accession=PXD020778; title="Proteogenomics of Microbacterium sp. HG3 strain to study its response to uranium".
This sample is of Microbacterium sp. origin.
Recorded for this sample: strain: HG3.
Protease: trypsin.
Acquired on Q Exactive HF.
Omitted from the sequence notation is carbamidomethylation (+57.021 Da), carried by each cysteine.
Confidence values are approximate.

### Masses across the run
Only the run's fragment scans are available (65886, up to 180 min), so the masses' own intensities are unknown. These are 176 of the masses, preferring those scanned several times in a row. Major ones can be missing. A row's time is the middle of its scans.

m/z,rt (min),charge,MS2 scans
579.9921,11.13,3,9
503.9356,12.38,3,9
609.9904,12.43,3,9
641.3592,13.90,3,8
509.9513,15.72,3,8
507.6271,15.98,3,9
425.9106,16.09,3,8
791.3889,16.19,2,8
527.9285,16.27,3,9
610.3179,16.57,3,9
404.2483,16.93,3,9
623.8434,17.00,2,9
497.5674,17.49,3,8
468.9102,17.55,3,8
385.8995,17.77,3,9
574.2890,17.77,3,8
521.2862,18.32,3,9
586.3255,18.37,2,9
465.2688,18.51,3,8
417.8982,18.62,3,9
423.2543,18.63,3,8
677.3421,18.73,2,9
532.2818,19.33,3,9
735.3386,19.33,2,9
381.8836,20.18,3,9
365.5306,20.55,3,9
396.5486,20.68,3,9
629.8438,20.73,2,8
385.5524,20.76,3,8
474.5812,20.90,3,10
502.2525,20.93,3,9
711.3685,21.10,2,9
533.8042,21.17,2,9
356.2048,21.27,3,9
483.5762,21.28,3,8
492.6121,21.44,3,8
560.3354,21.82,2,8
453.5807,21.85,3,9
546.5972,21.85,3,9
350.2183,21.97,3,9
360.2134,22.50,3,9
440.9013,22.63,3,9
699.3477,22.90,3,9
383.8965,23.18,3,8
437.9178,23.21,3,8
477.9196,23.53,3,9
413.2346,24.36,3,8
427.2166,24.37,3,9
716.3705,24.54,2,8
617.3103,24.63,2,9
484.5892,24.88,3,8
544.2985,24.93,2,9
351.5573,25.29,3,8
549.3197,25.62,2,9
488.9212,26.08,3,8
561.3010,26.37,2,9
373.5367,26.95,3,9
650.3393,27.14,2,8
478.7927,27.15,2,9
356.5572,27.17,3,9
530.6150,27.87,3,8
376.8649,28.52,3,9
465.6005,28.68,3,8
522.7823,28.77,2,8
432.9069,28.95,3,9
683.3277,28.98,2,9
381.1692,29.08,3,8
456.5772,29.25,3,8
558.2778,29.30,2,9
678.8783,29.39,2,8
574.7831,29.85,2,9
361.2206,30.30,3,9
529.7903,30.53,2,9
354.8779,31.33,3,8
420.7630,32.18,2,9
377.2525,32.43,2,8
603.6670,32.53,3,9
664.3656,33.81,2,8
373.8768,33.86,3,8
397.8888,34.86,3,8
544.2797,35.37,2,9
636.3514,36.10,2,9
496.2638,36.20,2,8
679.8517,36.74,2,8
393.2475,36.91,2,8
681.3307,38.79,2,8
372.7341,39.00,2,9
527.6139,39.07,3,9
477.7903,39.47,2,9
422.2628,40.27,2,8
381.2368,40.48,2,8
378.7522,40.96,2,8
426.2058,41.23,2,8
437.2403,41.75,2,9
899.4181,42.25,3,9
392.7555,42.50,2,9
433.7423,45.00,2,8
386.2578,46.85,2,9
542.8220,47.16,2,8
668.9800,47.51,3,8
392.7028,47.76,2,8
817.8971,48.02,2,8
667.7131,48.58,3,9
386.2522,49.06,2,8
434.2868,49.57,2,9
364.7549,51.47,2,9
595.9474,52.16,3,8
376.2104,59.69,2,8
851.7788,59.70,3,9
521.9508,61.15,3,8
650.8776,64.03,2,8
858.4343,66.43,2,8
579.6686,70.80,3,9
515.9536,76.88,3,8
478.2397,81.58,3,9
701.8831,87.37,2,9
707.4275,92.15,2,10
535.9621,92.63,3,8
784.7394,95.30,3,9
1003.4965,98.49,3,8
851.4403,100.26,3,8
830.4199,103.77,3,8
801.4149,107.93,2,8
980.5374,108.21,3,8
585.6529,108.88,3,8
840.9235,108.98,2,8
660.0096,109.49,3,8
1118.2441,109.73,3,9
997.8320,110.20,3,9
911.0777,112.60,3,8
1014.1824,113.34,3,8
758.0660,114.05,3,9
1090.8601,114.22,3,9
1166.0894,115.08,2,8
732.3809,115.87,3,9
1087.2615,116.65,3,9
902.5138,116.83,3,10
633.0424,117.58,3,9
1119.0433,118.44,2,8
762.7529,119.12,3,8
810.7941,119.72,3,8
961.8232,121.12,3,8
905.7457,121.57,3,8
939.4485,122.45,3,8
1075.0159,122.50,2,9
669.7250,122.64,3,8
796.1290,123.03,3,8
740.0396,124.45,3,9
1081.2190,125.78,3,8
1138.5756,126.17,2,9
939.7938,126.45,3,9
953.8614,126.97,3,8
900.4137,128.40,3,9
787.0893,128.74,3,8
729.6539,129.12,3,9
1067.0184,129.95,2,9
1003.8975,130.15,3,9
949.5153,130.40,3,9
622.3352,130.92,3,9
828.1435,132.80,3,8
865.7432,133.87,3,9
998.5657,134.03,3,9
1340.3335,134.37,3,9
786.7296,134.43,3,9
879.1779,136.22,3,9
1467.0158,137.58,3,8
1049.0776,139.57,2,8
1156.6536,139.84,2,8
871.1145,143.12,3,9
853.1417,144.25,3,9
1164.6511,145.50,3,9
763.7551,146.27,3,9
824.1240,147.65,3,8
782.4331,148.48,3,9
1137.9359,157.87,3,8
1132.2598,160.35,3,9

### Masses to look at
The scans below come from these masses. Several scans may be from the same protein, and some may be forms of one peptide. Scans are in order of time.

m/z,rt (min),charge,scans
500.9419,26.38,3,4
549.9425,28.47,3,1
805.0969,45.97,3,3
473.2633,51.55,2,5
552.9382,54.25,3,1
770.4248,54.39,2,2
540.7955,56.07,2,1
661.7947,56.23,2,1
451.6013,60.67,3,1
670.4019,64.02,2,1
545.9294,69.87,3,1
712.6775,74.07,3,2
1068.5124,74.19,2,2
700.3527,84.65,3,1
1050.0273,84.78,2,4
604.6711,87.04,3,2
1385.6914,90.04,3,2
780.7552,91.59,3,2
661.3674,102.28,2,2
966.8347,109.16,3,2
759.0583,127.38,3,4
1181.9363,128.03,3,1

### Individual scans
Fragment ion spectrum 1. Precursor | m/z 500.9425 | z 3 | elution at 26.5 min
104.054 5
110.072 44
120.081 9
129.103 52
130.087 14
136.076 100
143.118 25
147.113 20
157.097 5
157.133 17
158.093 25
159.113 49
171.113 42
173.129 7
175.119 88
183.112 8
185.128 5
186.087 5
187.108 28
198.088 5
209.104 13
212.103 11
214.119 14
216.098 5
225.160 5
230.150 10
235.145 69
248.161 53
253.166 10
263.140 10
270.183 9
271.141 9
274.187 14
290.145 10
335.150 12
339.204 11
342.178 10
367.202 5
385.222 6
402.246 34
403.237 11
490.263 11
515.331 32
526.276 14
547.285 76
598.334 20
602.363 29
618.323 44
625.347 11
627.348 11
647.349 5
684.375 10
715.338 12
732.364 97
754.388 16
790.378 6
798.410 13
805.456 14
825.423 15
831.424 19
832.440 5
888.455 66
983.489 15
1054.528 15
Annotated peaks: {"158.09": "y1-NH3", "175.12": "y1", "253.17": "b2-NH3", "274.19": "y2", "385.22": "y3-NH3", "402.25": "y3", "515.33": "y4", "602.36": "y5", "627.35": "b5", "684.38": "b6", "798.41": "b7"}
Interpretation: LRELDGNTSIQVR
Posterior probability: 80%
Lower-ranked matches: LRELDGNTSLQVR (15%)

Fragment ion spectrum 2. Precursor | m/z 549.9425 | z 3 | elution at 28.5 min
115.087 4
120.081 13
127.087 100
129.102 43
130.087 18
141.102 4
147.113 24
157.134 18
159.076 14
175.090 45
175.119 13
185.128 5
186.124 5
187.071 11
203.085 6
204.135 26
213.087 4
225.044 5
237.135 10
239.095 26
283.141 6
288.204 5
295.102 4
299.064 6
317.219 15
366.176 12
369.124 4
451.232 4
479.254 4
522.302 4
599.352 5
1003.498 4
Annotated peaks: {"120.08": "imm. F", "129.10": "y1-H2O", "130.09": "y1-NH3", "147.11": "y1", "175.09": "a2", "186.12": "y2-H2O", "203.09": "b2", "204.14": "y2", "283.14": "internal PGQ", "317.22": "y3", "599.35": "y6", "1003.50": "y9"}
Interpretation: AMQTGRPCFPGQIGK
Posterior probability: 90%

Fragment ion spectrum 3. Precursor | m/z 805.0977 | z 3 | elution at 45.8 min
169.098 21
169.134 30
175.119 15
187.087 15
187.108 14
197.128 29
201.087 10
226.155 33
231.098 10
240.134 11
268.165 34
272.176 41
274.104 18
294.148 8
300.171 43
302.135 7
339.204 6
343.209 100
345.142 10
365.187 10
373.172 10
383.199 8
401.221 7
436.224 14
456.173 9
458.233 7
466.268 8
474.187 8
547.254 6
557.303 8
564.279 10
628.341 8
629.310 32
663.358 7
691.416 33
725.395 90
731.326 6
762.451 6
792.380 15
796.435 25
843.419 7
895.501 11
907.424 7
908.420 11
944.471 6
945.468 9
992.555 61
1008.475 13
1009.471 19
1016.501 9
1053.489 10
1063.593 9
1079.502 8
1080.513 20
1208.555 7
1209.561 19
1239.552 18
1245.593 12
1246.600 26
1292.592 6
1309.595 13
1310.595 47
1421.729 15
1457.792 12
Annotated peaks: {"169.10": "b2-H2O", "175.12": "y1", "187.11": "b2", "240.13": "b3-H2O", "268.17": "internal VAP", "274.10": "internal SAD", "339.20": "internal APVA", "343.21": "y3", "345.14": "internal SADA", "373.17": "b4", "458.23": "y4", "466.27": "internal PPTVA", "557.30": "y5", "628.34": "y6", "725.40": "y7", "731.33": "b8", "796.44": "y8", "895.50": "y9", "992.56": "y10", "1063.59": "y11", "1421.73": "b15"}
Interpretation: VSADAESAPKPPTVAPVAPAVDPAR
Posterior probability: 99%
Another precursor seems to contribute: IWTEATDEVQAAM(ox)K/2 at m/z 804.88, with y2 294.15, b2 300.17, y3 365.19, b3 401.22, y4 436.22, y5 564.28, y8 907.42, y9 1008.48, y10 1079.50, y11 1208.56, y12 1309.60

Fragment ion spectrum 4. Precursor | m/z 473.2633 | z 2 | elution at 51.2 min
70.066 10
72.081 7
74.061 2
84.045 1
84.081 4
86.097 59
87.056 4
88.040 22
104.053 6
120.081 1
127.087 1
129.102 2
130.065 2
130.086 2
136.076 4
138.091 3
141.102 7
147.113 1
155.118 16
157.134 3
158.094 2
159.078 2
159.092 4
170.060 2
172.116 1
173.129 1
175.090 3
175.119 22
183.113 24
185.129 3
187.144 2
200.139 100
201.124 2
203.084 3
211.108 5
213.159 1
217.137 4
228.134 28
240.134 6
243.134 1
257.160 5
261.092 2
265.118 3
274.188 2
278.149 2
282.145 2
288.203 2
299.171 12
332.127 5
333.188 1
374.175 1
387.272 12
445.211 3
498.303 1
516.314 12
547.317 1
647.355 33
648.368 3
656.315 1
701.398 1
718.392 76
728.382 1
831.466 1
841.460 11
Annotated peaks: {"72.08": "imm. V", "84.05": "imm. E-H2O", "86.10": "imm. L/I", "87.06": "a1", "104.05": "imm. M", "157.13": "internal LA-CO", "158.09": "y1-NH3", "175.09": "internal AM-CO", "175.12": "y1", "185.13": "internal LA", "200.14": "a2", "203.08": "internal AM", "211.11": "b2-NH3", "213.16": "internal LV", "228.13": "b2", "243.13": "internal EL", "257.16": "y2-NH3", "261.09": "internal ME", "274.19": "y2", "282.15": "b3-NH3", "299.17": "b3", "332.13": "internal AME", "374.18": "internal MEL", "387.27": "y3", "445.21": "internal LAME", "498.30": "y4-H2O", "516.31": "y4", "647.36": "y5", "718.39": "y6"}
Interpretation: NLAMELVR
Posterior probability: 99%

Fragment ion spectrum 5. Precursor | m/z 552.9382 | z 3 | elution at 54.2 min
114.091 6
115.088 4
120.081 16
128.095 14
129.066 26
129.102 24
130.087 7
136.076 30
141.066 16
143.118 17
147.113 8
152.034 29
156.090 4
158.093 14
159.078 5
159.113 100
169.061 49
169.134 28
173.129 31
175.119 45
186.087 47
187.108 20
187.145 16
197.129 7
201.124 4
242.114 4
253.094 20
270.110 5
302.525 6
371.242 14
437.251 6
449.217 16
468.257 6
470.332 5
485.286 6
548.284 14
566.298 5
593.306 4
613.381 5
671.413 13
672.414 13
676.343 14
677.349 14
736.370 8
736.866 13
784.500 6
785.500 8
Annotated peaks: {"120.08": "imm. F", "136.08": "imm. Y", "158.09": "a2", "169.06": "b2-NH3", "175.12": "y1", "186.09": "b2", "437.25": "y3", "548.28": "y4-H2O", "566.30": "y4", "736.37": "y12^2+", "736.87": "y12^2+ iso1"}
Interpretation: GQGTEFDSLREYVR
Posterior probability: 90%
Another precursor seems to contribute: HDPVVQPVLGSGPILK/3 at m/z 552.65, with y1 147.11, b2 253.09, b4 449.22, y4 470.33, y7 671.41, b6 676.34

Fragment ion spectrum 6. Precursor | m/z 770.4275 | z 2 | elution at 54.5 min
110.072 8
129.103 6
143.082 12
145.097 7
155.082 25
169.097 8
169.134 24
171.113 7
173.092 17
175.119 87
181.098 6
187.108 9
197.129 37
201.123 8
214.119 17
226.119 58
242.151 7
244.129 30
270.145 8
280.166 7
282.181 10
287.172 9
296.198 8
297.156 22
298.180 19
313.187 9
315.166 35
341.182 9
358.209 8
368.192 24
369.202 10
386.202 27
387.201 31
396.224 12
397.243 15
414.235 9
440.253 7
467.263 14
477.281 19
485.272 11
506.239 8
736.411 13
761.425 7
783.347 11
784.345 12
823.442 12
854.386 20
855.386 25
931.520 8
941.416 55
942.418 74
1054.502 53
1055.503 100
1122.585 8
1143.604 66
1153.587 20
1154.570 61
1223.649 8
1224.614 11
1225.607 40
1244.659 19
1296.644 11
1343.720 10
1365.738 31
Annotated peaks: {"169.10": "b2-H2O", "175.12": "y1", "187.11": "b2", "282.18": "b3-H2O", "387.20": "y3", "477.28": "y8^2+", "736.41": "y6-NH3", "761.43": "p-H2O^2+", "823.44": "y7-NH3", "1122.59": "y10-NH3", "1223.65": "y11-NH3", "1365.74": "b13"}
Interpretation: VSLTADLSPLRPDR
Posterior probability: 90%
Another precursor seems to contribute: ATAAAVLSANYMAER/2 at m/z 769.89, with b2 173.09, b3 244.13, b4 315.17, b5 386.20, b6 485.27, y4 506.24, y6 783.35, y7 854.39, y8 941.42, y9 1054.50, y11 1224.61

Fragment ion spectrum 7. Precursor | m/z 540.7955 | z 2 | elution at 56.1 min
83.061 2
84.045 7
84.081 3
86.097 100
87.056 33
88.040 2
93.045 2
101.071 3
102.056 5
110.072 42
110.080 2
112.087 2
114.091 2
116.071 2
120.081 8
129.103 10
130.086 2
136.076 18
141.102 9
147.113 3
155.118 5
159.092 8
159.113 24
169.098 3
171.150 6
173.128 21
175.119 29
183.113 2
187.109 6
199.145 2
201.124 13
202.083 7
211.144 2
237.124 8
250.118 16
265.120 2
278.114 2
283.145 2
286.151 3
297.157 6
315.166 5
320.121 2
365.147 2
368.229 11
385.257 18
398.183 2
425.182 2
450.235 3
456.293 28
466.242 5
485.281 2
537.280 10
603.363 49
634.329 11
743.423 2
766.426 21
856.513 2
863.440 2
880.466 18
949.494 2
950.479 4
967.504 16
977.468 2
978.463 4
Annotated peaks: {"86.10": "imm. L/I", "87.06": "imm. N", "112.09": "imm. R-NH3", "120.08": "imm. F", "136.08": "imm. Y", "141.10": "internal AP-CO", "169.10": "internal AP", "173.13": "a2", "175.12": "y1", "183.11": "b2-H2O", "201.12": "b2", "202.08": "internal SN", "211.14": "internal PL", "250.12": "internal NY-CO", "278.11": "internal NY", "297.16": "b3-H2O", "315.17": "b3", "365.15": "internal SNY", "368.23": "y3-NH3", "385.26": "y3", "425.18": "internal NYF", "456.29": "y4", "603.36": "y5", "766.43": "y6", "863.44": "y7-NH3", "880.47": "y7", "949.49": "y8-H2O", "950.48": "y8-NH3", "967.50": "y8"}
Interpretation: LSNYFAPLR
Posterior probability: 99%

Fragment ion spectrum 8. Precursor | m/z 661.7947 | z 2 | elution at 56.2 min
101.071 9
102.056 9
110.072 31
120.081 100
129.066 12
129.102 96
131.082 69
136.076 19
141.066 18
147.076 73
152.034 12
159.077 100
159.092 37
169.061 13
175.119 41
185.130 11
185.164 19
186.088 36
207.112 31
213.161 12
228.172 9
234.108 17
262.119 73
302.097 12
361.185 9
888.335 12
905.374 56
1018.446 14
Annotated peaks: {"102.06": "imm. E", "120.08": "imm. F", "129.07": "y2-H2O", "147.08": "y2", "234.11": "y3", "262.12": "b2", "302.10": "internal DEG", "361.19": "b3", "888.34": "b8-NH3", "905.37": "b8", "1018.45": "b9"}
Interpretation: FNVNEDEGLASAG
Posterior probability: 90%

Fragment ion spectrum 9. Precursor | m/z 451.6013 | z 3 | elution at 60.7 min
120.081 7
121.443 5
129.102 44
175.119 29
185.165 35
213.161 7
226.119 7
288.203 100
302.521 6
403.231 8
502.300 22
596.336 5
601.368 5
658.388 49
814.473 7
Annotated peaks: {"175.12": "y1", "185.17": "a2", "213.16": "b2", "226.12": "internal GPA", "288.20": "y2", "403.23": "y3", "502.30": "y4", "596.34": "b7", "601.37": "y5", "658.39": "y6", "814.47": "y8"}
Interpretation: LVTGPAGVGVVDIR
Posterior probability: 99%

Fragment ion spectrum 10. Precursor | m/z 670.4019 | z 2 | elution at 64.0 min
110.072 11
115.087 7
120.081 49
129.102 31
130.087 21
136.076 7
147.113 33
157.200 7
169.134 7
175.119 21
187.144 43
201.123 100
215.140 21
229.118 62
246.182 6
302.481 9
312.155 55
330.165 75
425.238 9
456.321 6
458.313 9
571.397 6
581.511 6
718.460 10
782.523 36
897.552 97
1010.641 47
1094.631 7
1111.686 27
Annotated peaks: {"129.10": "y1-H2O", "130.09": "y1-NH3", "147.11": "y1", "187.14": "internal LT-CO", "201.12": "a2", "215.14": "internal LT", "229.12": "b2", "246.18": "y2", "312.16": "b3-H2O", "330.17": "b3", "425.24": "b4-H2O", "456.32": "y4", "782.52": "y7", "897.55": "y8", "1010.64": "y9", "1094.63": "b10", "1111.69": "y10"}
Interpretation: DLTIDIGRPLVK
Posterior probability: 99%

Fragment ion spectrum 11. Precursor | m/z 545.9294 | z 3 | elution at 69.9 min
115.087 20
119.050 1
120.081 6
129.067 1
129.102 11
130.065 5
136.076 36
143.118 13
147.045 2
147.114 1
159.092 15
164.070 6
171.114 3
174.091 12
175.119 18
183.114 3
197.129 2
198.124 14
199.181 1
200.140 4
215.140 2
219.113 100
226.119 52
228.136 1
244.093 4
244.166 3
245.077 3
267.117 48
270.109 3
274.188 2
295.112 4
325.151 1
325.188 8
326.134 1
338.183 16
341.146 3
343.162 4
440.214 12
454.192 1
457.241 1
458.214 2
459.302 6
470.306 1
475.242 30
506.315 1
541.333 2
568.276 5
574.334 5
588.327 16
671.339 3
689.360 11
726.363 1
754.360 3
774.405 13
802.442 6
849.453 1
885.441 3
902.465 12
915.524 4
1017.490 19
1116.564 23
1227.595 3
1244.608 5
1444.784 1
Annotated peaks: {"136.08": "imm. Y", "159.09": "imm. W", "175.12": "y1", "198.12": "internal PQ-CO", "200.14": "internal QV-CO", "226.12": "internal PQ", "228.14": "internal QV", "244.09": "internal DQ", "267.12": "a2", "295.11": "b2", "325.19": "internal PQV", "338.18": "y2", "343.16": "internal QVD", "440.21": "internal PQVD", "458.21": "y3-NH3", "475.24": "y3", "568.28": "internal PQVDQ", "588.33": "y4", "671.34": "y10^2+", "774.41": "y5", "885.44": "y6-NH3", "902.47": "y6", "1017.49": "y7", "1116.56": "y8", "1227.60": "y9-NH3", "1244.61": "y9"}
Interpretation: YMPQVDQWLHYR
Posterior probability: 99%

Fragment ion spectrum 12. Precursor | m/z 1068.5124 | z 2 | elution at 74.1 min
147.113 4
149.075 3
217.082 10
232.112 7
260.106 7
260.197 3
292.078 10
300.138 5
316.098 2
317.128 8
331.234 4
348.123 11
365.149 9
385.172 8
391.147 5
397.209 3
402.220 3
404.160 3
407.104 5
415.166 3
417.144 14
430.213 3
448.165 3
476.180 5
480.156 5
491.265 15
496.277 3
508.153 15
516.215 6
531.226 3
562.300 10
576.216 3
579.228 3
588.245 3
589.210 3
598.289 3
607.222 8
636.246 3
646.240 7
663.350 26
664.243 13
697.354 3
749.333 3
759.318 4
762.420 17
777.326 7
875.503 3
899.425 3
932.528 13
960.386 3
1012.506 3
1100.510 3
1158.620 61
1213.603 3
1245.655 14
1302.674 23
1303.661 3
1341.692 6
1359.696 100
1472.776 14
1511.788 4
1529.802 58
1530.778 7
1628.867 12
Annotated peaks: {"147.11": "y1", "217.08": "b2", "232.11": "internal CV-CO", "260.11": "internal CV", "260.20": "y2", "292.08": "internal MC", "317.13": "internal CVG", "331.23": "y3", "348.12": "b3", "391.15": "internal MCV", "397.21": "internal PEGI", "404.16": "internal TACA", "407.10": "internal DMC", "430.21": "internal CVGI", "480.16": "a4", "491.27": "y4", "496.28": "internal PEGIV", "508.15": "b4", "562.30": "y5", "579.23": "a5", "589.21": "b5-H2O", "607.22": "b5", "636.25": "a6", "663.35": "y6", "664.24": "b6", "749.33": "a7", "759.32": "b7-H2O", "762.42": "y7", "777.33": "b7", "875.50": "y8", "932.53": "y9", "960.39": "b10-H2O", "1158.62": "y11", "1245.66": "y12", "1302.67": "y13", "1341.69": "y14-H2O", "1359.70": "y14", "1472.78": "y15", "1511.79": "y16-H2O", "1529.80": "y16", "1628.87": "y17"}
Interpretation: TDMCVGIGGSPEGIVTACAIK
Posterior probability: 99%

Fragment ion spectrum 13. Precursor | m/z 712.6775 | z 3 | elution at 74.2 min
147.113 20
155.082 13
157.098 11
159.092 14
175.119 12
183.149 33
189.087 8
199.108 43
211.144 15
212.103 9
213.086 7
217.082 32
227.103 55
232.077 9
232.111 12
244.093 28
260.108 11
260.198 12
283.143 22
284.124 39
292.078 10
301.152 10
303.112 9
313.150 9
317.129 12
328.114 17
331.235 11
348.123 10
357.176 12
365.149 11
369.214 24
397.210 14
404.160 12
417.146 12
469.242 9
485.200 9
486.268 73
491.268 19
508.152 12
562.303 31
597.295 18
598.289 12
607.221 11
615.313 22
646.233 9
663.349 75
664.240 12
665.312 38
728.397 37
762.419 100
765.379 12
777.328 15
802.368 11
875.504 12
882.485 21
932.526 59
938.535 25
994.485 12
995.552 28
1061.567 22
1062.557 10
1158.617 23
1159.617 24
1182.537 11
Same neutral mass as scan 12, in a different charge state and at about the same time. Recurring here: that scan's y3, y4, y5, y6, y7, y8, y9 and y11.
Annotated peaks: {"147.11": "y1", "189.09": "a2", "217.08": "b2", "260.20": "y2", "284.12": "internal PEG", "303.11": "internal ACA", "317.13": "internal CVG", "331.24": "y3", "348.12": "b3", "397.21": "internal PEGI", "404.16": "internal TACA", "491.27": "y4", "508.15": "b4", "562.30": "y5", "607.22": "b5", "646.23": "b6-H2O", "663.35": "y6", "664.24": "b6", "762.42": "y7", "777.33": "b7", "875.50": "y8", "932.53": "y9", "1061.57": "y10", "1158.62": "y11", "1159.62": "y11 iso1"}
Interpretation: TDMCVGIGGSPEGIVTACAIK
Posterior probability: 99%

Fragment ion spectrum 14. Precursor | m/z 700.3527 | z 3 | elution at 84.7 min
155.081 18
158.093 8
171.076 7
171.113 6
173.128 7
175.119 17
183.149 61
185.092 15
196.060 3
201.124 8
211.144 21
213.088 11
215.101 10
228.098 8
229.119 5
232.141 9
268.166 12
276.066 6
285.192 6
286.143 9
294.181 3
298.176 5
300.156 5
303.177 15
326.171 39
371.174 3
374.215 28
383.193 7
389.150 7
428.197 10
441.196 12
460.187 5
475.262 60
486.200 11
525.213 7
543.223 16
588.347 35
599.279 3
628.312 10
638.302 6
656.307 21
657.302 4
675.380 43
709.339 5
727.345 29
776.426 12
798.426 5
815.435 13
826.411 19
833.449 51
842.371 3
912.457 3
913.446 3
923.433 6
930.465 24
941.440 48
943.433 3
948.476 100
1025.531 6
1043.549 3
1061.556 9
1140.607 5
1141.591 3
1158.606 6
Annotated peaks: {"155.08": "b2", "158.09": "y1-NH3", "171.11": "internal AV", "173.13": "internal SL-CO", "175.12": "y1", "183.15": "internal PL-CO", "185.09": "internal DP-CO", "201.12": "internal SL", "211.14": "internal PL", "213.09": "internal DP", "215.10": "internal VD", "229.12": "internal DI", "232.14": "y2", "268.17": "b3", "276.07": "internal CD", "300.16": "internal DIA", "303.18": "y3", "326.17": "internal DPI", "371.17": "internal PLC", "374.22": "y4", "383.19": "internal AVDP", "389.15": "internal LCD", "428.20": "b4", "441.20": "internal DPID", "460.19": "internal CDIA", "475.26": "y5", "486.20": "internal PLCD", "525.21": "b5-H2O", "543.22": "b5", "588.35": "y6", "628.31": "y13-H2O^2+", "638.30": "b6-H2O", "656.31": "b6", "675.38": "y7", "709.34": "b7-H2O", "727.35": "b7", "776.43": "y8", "815.44": "y9-H2O", "826.41": "b8", "833.45": "y9", "913.45": "a9", "923.43": "b9-H2O", "930.47": "y10-H2O", "941.44": "b9", "948.48": "y10", "1043.55": "y11-H2O", "1061.56": "y11", "1140.61": "y12-H2O", "1141.59": "y12-NH3", "1158.61": "y12"}
Interpretation: GPLCDIAVDPIDGTSLTAAGR
Posterior probability: 99%

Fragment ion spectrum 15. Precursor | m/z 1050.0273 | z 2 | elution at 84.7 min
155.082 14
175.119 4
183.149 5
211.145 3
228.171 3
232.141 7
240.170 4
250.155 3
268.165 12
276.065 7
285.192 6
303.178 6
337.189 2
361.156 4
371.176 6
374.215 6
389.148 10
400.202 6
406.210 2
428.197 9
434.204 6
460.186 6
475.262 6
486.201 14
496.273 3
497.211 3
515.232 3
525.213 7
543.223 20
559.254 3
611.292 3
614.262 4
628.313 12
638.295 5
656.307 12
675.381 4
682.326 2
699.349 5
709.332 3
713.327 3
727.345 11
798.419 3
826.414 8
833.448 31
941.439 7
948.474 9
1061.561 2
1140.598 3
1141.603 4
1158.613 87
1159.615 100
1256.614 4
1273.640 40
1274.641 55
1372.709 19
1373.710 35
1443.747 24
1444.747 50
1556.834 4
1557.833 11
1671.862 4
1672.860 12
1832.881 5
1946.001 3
The same neutral mass as scan 14, in a different charge state and at about the same time. The peaks in common include that scan's y3, y4, y5, y7, y9, y10, y11 and y12.
Annotated peaks: {"155.08": "b2", "175.12": "y1", "183.15": "internal PL-CO", "211.15": "internal PL", "232.14": "y2", "240.17": "a3", "250.16": "b3-H2O", "268.17": "b3", "276.07": "internal CD", "303.18": "y3", "371.18": "internal PLC", "374.22": "y4", "389.15": "internal LCD", "400.20": "a4", "428.20": "b4", "460.19": "internal CDIA", "475.26": "y5", "486.20": "internal PLCD", "515.23": "a5", "525.21": "b5-H2O", "543.22": "b5", "628.31": "y13-H2O^2+", "638.30": "b6-H2O", "656.31": "b6", "675.38": "y7", "699.35": "a7", "709.33": "b7-H2O", "727.35": "b7", "798.42": "a8", "826.41": "b8", "833.45": "y9", "941.44": "b9", "948.47": "y10", "1061.56": "y11", "1140.60": "y12-H2O", "1141.60": "y12-H2O iso1", "1158.61": "y12", "1159.62": "y12 iso1", "1256.61": "y13-NH3", "1273.64": "y13", "1274.64": "y13 iso1", "1372.71": "y14", "1443.75": "y15", "1556.83": "y16", "1671.86": "y17"}
Interpretation: GPLCDIAVDPIDGTSLTAAGR
Posterior probability: 99%

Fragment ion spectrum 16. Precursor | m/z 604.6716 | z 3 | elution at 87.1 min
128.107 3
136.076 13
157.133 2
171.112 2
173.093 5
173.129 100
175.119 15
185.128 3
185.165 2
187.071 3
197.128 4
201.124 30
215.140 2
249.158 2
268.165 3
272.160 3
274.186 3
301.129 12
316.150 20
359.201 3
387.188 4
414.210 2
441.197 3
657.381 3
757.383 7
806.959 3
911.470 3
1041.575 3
Annotated peaks: {"157.13": "internal AL-CO", "171.11": "internal AV", "173.09": "internal TA", "173.13": "a2", "175.12": "y1", "185.13": "internal AL", "187.07": "internal DA", "197.13": "internal LT-H2O", "201.12": "b2", "215.14": "internal LT", "272.16": "internal TAV", "316.15": "b3", "359.20": "y3", "387.19": "b4", "657.38": "y6", "911.47": "y9-NH3", "1041.58": "y10"}
Interpretation: SLDALTAVIAEAAARPSR
Posterior probability: 90%

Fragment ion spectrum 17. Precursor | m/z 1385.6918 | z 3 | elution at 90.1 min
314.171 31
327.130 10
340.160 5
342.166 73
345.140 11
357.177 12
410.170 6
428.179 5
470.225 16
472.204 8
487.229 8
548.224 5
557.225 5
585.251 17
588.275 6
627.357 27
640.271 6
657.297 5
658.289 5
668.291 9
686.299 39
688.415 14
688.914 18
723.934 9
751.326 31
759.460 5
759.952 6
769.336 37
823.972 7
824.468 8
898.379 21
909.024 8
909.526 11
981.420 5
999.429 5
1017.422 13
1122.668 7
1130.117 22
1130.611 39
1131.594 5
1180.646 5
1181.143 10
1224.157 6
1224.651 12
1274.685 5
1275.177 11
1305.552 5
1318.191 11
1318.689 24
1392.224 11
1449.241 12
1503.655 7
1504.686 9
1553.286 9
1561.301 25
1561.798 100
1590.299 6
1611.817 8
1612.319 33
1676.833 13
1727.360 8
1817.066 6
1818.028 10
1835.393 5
Annotated peaks: {"357.18": "b4", "1561.30": "y30^2+", "1561.80": "y30^2+ iso1"}
Interpretation: GIDAGLDM(ox)DKVYEADDLVQGNNTIFVATGVTDGQLVAGVR at M+2
Posterior probability: 25%
Lower-ranked matches: TFTHEQLREAMAGIEYRDTEAFIDEIPQAYKPIDR at M+1 (5%)

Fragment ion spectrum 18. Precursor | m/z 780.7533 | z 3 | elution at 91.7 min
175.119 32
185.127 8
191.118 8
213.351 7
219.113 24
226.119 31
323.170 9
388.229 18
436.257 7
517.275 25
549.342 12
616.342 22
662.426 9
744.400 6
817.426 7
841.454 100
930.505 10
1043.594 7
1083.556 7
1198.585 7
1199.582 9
Annotated peaks: {"175.12": "y1", "191.12": "a2", "219.11": "b2", "226.12": "internal PQ", "323.17": "internal PPQ", "388.23": "y4", "436.26": "internal PPQL", "517.28": "y5", "549.34": "internal PPQLL", "616.34": "y6", "662.43": "internal PPQLLL", "744.40": "y7", "817.43": "b7", "841.45": "y8", "930.51": "b8", "1043.59": "b9", "1083.56": "y11", "1198.59": "y12", "1199.58": "y12 iso1"}
Interpretation: FAYPPQLLLVDGGQPQVEAAAR
Posterior probability: 99%

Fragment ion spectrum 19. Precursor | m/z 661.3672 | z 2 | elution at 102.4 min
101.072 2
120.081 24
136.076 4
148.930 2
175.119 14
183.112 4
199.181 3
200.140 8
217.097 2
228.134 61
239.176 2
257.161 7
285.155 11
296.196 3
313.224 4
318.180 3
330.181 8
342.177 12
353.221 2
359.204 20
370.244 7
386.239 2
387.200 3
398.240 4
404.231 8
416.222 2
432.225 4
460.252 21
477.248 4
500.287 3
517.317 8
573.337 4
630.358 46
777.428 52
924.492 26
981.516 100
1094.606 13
Annotated peaks: {"120.08": "imm. F", "175.12": "y1", "200.14": "a3", "228.13": "b3", "318.18": "internal LGF", "342.18": "y3-NH3", "359.20": "y3", "370.24": "a5", "398.24": "b5", "460.25": "y4", "573.34": "y5", "630.36": "y6", "777.43": "y7", "924.49": "y8", "981.52": "y9", "1094.61": "y10"}
Interpretation: GGLLGFFGITPSR
Posterior probability: 99%

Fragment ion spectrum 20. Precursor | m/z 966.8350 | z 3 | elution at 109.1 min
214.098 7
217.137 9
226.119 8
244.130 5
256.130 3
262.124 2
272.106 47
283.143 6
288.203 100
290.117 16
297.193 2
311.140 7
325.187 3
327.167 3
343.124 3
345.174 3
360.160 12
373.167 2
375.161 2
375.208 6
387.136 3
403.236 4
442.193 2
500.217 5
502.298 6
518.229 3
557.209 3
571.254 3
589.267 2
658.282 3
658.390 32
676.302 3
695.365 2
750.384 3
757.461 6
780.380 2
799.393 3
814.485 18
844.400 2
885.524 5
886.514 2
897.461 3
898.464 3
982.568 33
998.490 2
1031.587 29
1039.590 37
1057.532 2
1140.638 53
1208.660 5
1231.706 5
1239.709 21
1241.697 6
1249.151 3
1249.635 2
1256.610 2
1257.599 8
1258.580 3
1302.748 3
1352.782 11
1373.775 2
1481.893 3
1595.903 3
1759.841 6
Against scan 9, the neutral mass is about 1545.70 Da heavier. Recurring here: that scan's y2, y3, y4, y6 and y8.
Annotated peaks: {"226.12": "internal GPA", "244.13": "internal DK", "256.13": "internal TGP", "262.12": "a3", "272.11": "b3-H2O", "283.14": "internal GPAG", "288.20": "y2", "290.12": "b3", "311.14": "internal FY", "325.19": "internal PAGV", "327.17": "internal TGPA", "360.16": "internal MLD", "403.24": "y3", "500.22": "b5-H2O", "502.30": "y4", "518.23": "b5", "557.21": "internal FYMD", "571.25": "b6-H2O", "589.27": "b6", "658.28": "b7-H2O", "658.39": "y6", "676.30": "b7", "757.46": "y7", "814.49": "y8", "885.52": "y9", "982.57": "y10", "998.49": "b19-H2O^2+", "1039.59": "y11", "1140.64": "y12", "1239.71": "y13", "1352.78": "y14", "1595.90": "y16"}
Interpretation: GTMLDASSVFYMDKLVTGPAGVGVVDIR
Posterior probability: 99%

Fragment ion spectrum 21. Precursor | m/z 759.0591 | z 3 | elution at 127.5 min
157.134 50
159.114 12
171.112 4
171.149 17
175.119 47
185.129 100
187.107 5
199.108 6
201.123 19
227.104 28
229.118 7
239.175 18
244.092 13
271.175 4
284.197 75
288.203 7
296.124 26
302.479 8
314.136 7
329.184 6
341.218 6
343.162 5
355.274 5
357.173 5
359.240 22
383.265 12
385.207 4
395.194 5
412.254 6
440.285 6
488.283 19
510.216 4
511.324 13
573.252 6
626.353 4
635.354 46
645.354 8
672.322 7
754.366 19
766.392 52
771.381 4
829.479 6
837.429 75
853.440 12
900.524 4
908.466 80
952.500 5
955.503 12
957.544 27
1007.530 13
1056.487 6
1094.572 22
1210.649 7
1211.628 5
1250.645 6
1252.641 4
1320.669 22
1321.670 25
Annotated peaks: {"157.13": "a2", "159.11": "internal SV-CO", "171.11": "internal VA", "175.12": "y1", "185.13": "b2", "187.11": "internal SV", "199.11": "internal PE-CO", "201.12": "internal DL-CO", "227.10": "internal PE", "229.12": "internal DL", "244.09": "internal GAD", "271.18": "y2-NH3", "284.20": "b3", "288.20": "y2", "296.12": "internal TDP-H2O", "314.14": "internal TDP", "329.18": "internal SVAA", "343.16": "internal VGAD", "359.24": "y3", "383.27": "b4", "440.29": "b5", "488.28": "y4", "511.32": "b6", "626.35": "b7", "635.35": "y5", "766.39": "y6", "837.43": "y7", "908.47": "y8", "955.50": "b10", "1007.53": "y9", "1094.57": "y10", "1320.67": "y12", "1321.67": "y12 iso1"}
Interpretation: ALVVGADLTDPESVAAMFEAIR
Posterior probability: 99%

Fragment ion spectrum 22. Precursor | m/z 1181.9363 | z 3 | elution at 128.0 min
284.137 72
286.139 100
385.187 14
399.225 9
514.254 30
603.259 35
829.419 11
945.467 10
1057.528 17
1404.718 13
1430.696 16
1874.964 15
Annotated peaks: {"284.14": "y3", "286.14": "b3", "385.19": "y4", "399.23": "b4", "514.25": "b5", "603.26": "y6", "829.42": "y8", "1057.53": "y10", "1430.70": "y25^2+"}
Interpretation: DAVIDLGYVERGELTLEQLDEKLDLLSMTHAG
Posterior probability: 90%

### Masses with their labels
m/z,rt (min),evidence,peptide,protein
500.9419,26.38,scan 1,LRELDGNTSIQVR (I or L uncertain),DUF58 domain-containing protein (A0ACD4B2U5)
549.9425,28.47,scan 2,AMQTGRPCFPGQIGK,uvrC
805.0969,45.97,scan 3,VSADAESAPKPPTVAPVAPAVDPAR,-
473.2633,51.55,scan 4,NLAMELVR,glpX
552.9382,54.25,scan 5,GQGTEFDSLREYVR,DUF58 domain-containing protein (A0ACD4B2U5)
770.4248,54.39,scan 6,VSLTADLSPLRPDR,glpX
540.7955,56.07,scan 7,LSNYFAPLR,uvrC
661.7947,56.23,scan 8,FNVNEDEGLASAG,-
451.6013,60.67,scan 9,LVTGPAGVGVVDIR,glpX
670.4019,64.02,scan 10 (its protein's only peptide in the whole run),DLTIDIGRPLVK,ABC transporter ATP-binding protein (A0AAJ5VB88) (rests on one peptide)
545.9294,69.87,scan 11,YMPQVDQWLHYR,orn
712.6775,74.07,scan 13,TDMCVGIGGSPEGIVTACAIK,a variant or close relative of glpX
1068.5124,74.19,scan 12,TDMCVGIGGSPEGIVTACAIK,a variant or close relative of glpX
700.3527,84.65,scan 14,GPLCDIAVDPIDGTSLTAAGR,glpX
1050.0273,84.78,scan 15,GPLCDIAVDPIDGTSLTAAGR,glpX
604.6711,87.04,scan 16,SLDALTAVIAEAAARPSR,-
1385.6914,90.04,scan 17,GIDAGLDM(ox)DKVYEADDLVQGNNTIFVATGVTDGQLVAGVR at M+2 (only a guess),"glpX, if the peptide is right"
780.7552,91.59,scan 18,FAYPPQLLLVDGGQPQVEAAAR,uvrC
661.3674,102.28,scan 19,GGLLGFFGITPSR,-
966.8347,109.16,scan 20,GTMLDASSVFYMDKLVTGPAGVGVVDIR,a variant or close relative of glpX
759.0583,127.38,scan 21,ALVVGADLTDPESVAAMFEAIR,-
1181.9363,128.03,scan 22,DAVIDLGYVERGELTLEQLDEKLDLLSMTHAG,-

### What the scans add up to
- Scans 1 and 5: 2 peptides of DUF58 domain-containing protein (NMQ05_11325, A0ACD4B2U5, Microbacterium maritypicum). These scans cover residues 176-202 of its 435 residues.
- Scans 2, 7 and 18: 3 peptides of UvrABC system protein C (uvrC, A0A4Y4B2Y4, Microbacterium maritypicum). These scans cover residues 43-51, 164-178 and 490-511 of its 634 residues.
- Scans 4, 6, 9, 12, 13, 14, 15 and 20: 6 peptides of Class II fructose-bisphosphatase (glpX, A0ACD4B3B9, Microbacterium maritypicum) or of its close relatives. Scan 17 may belong here too.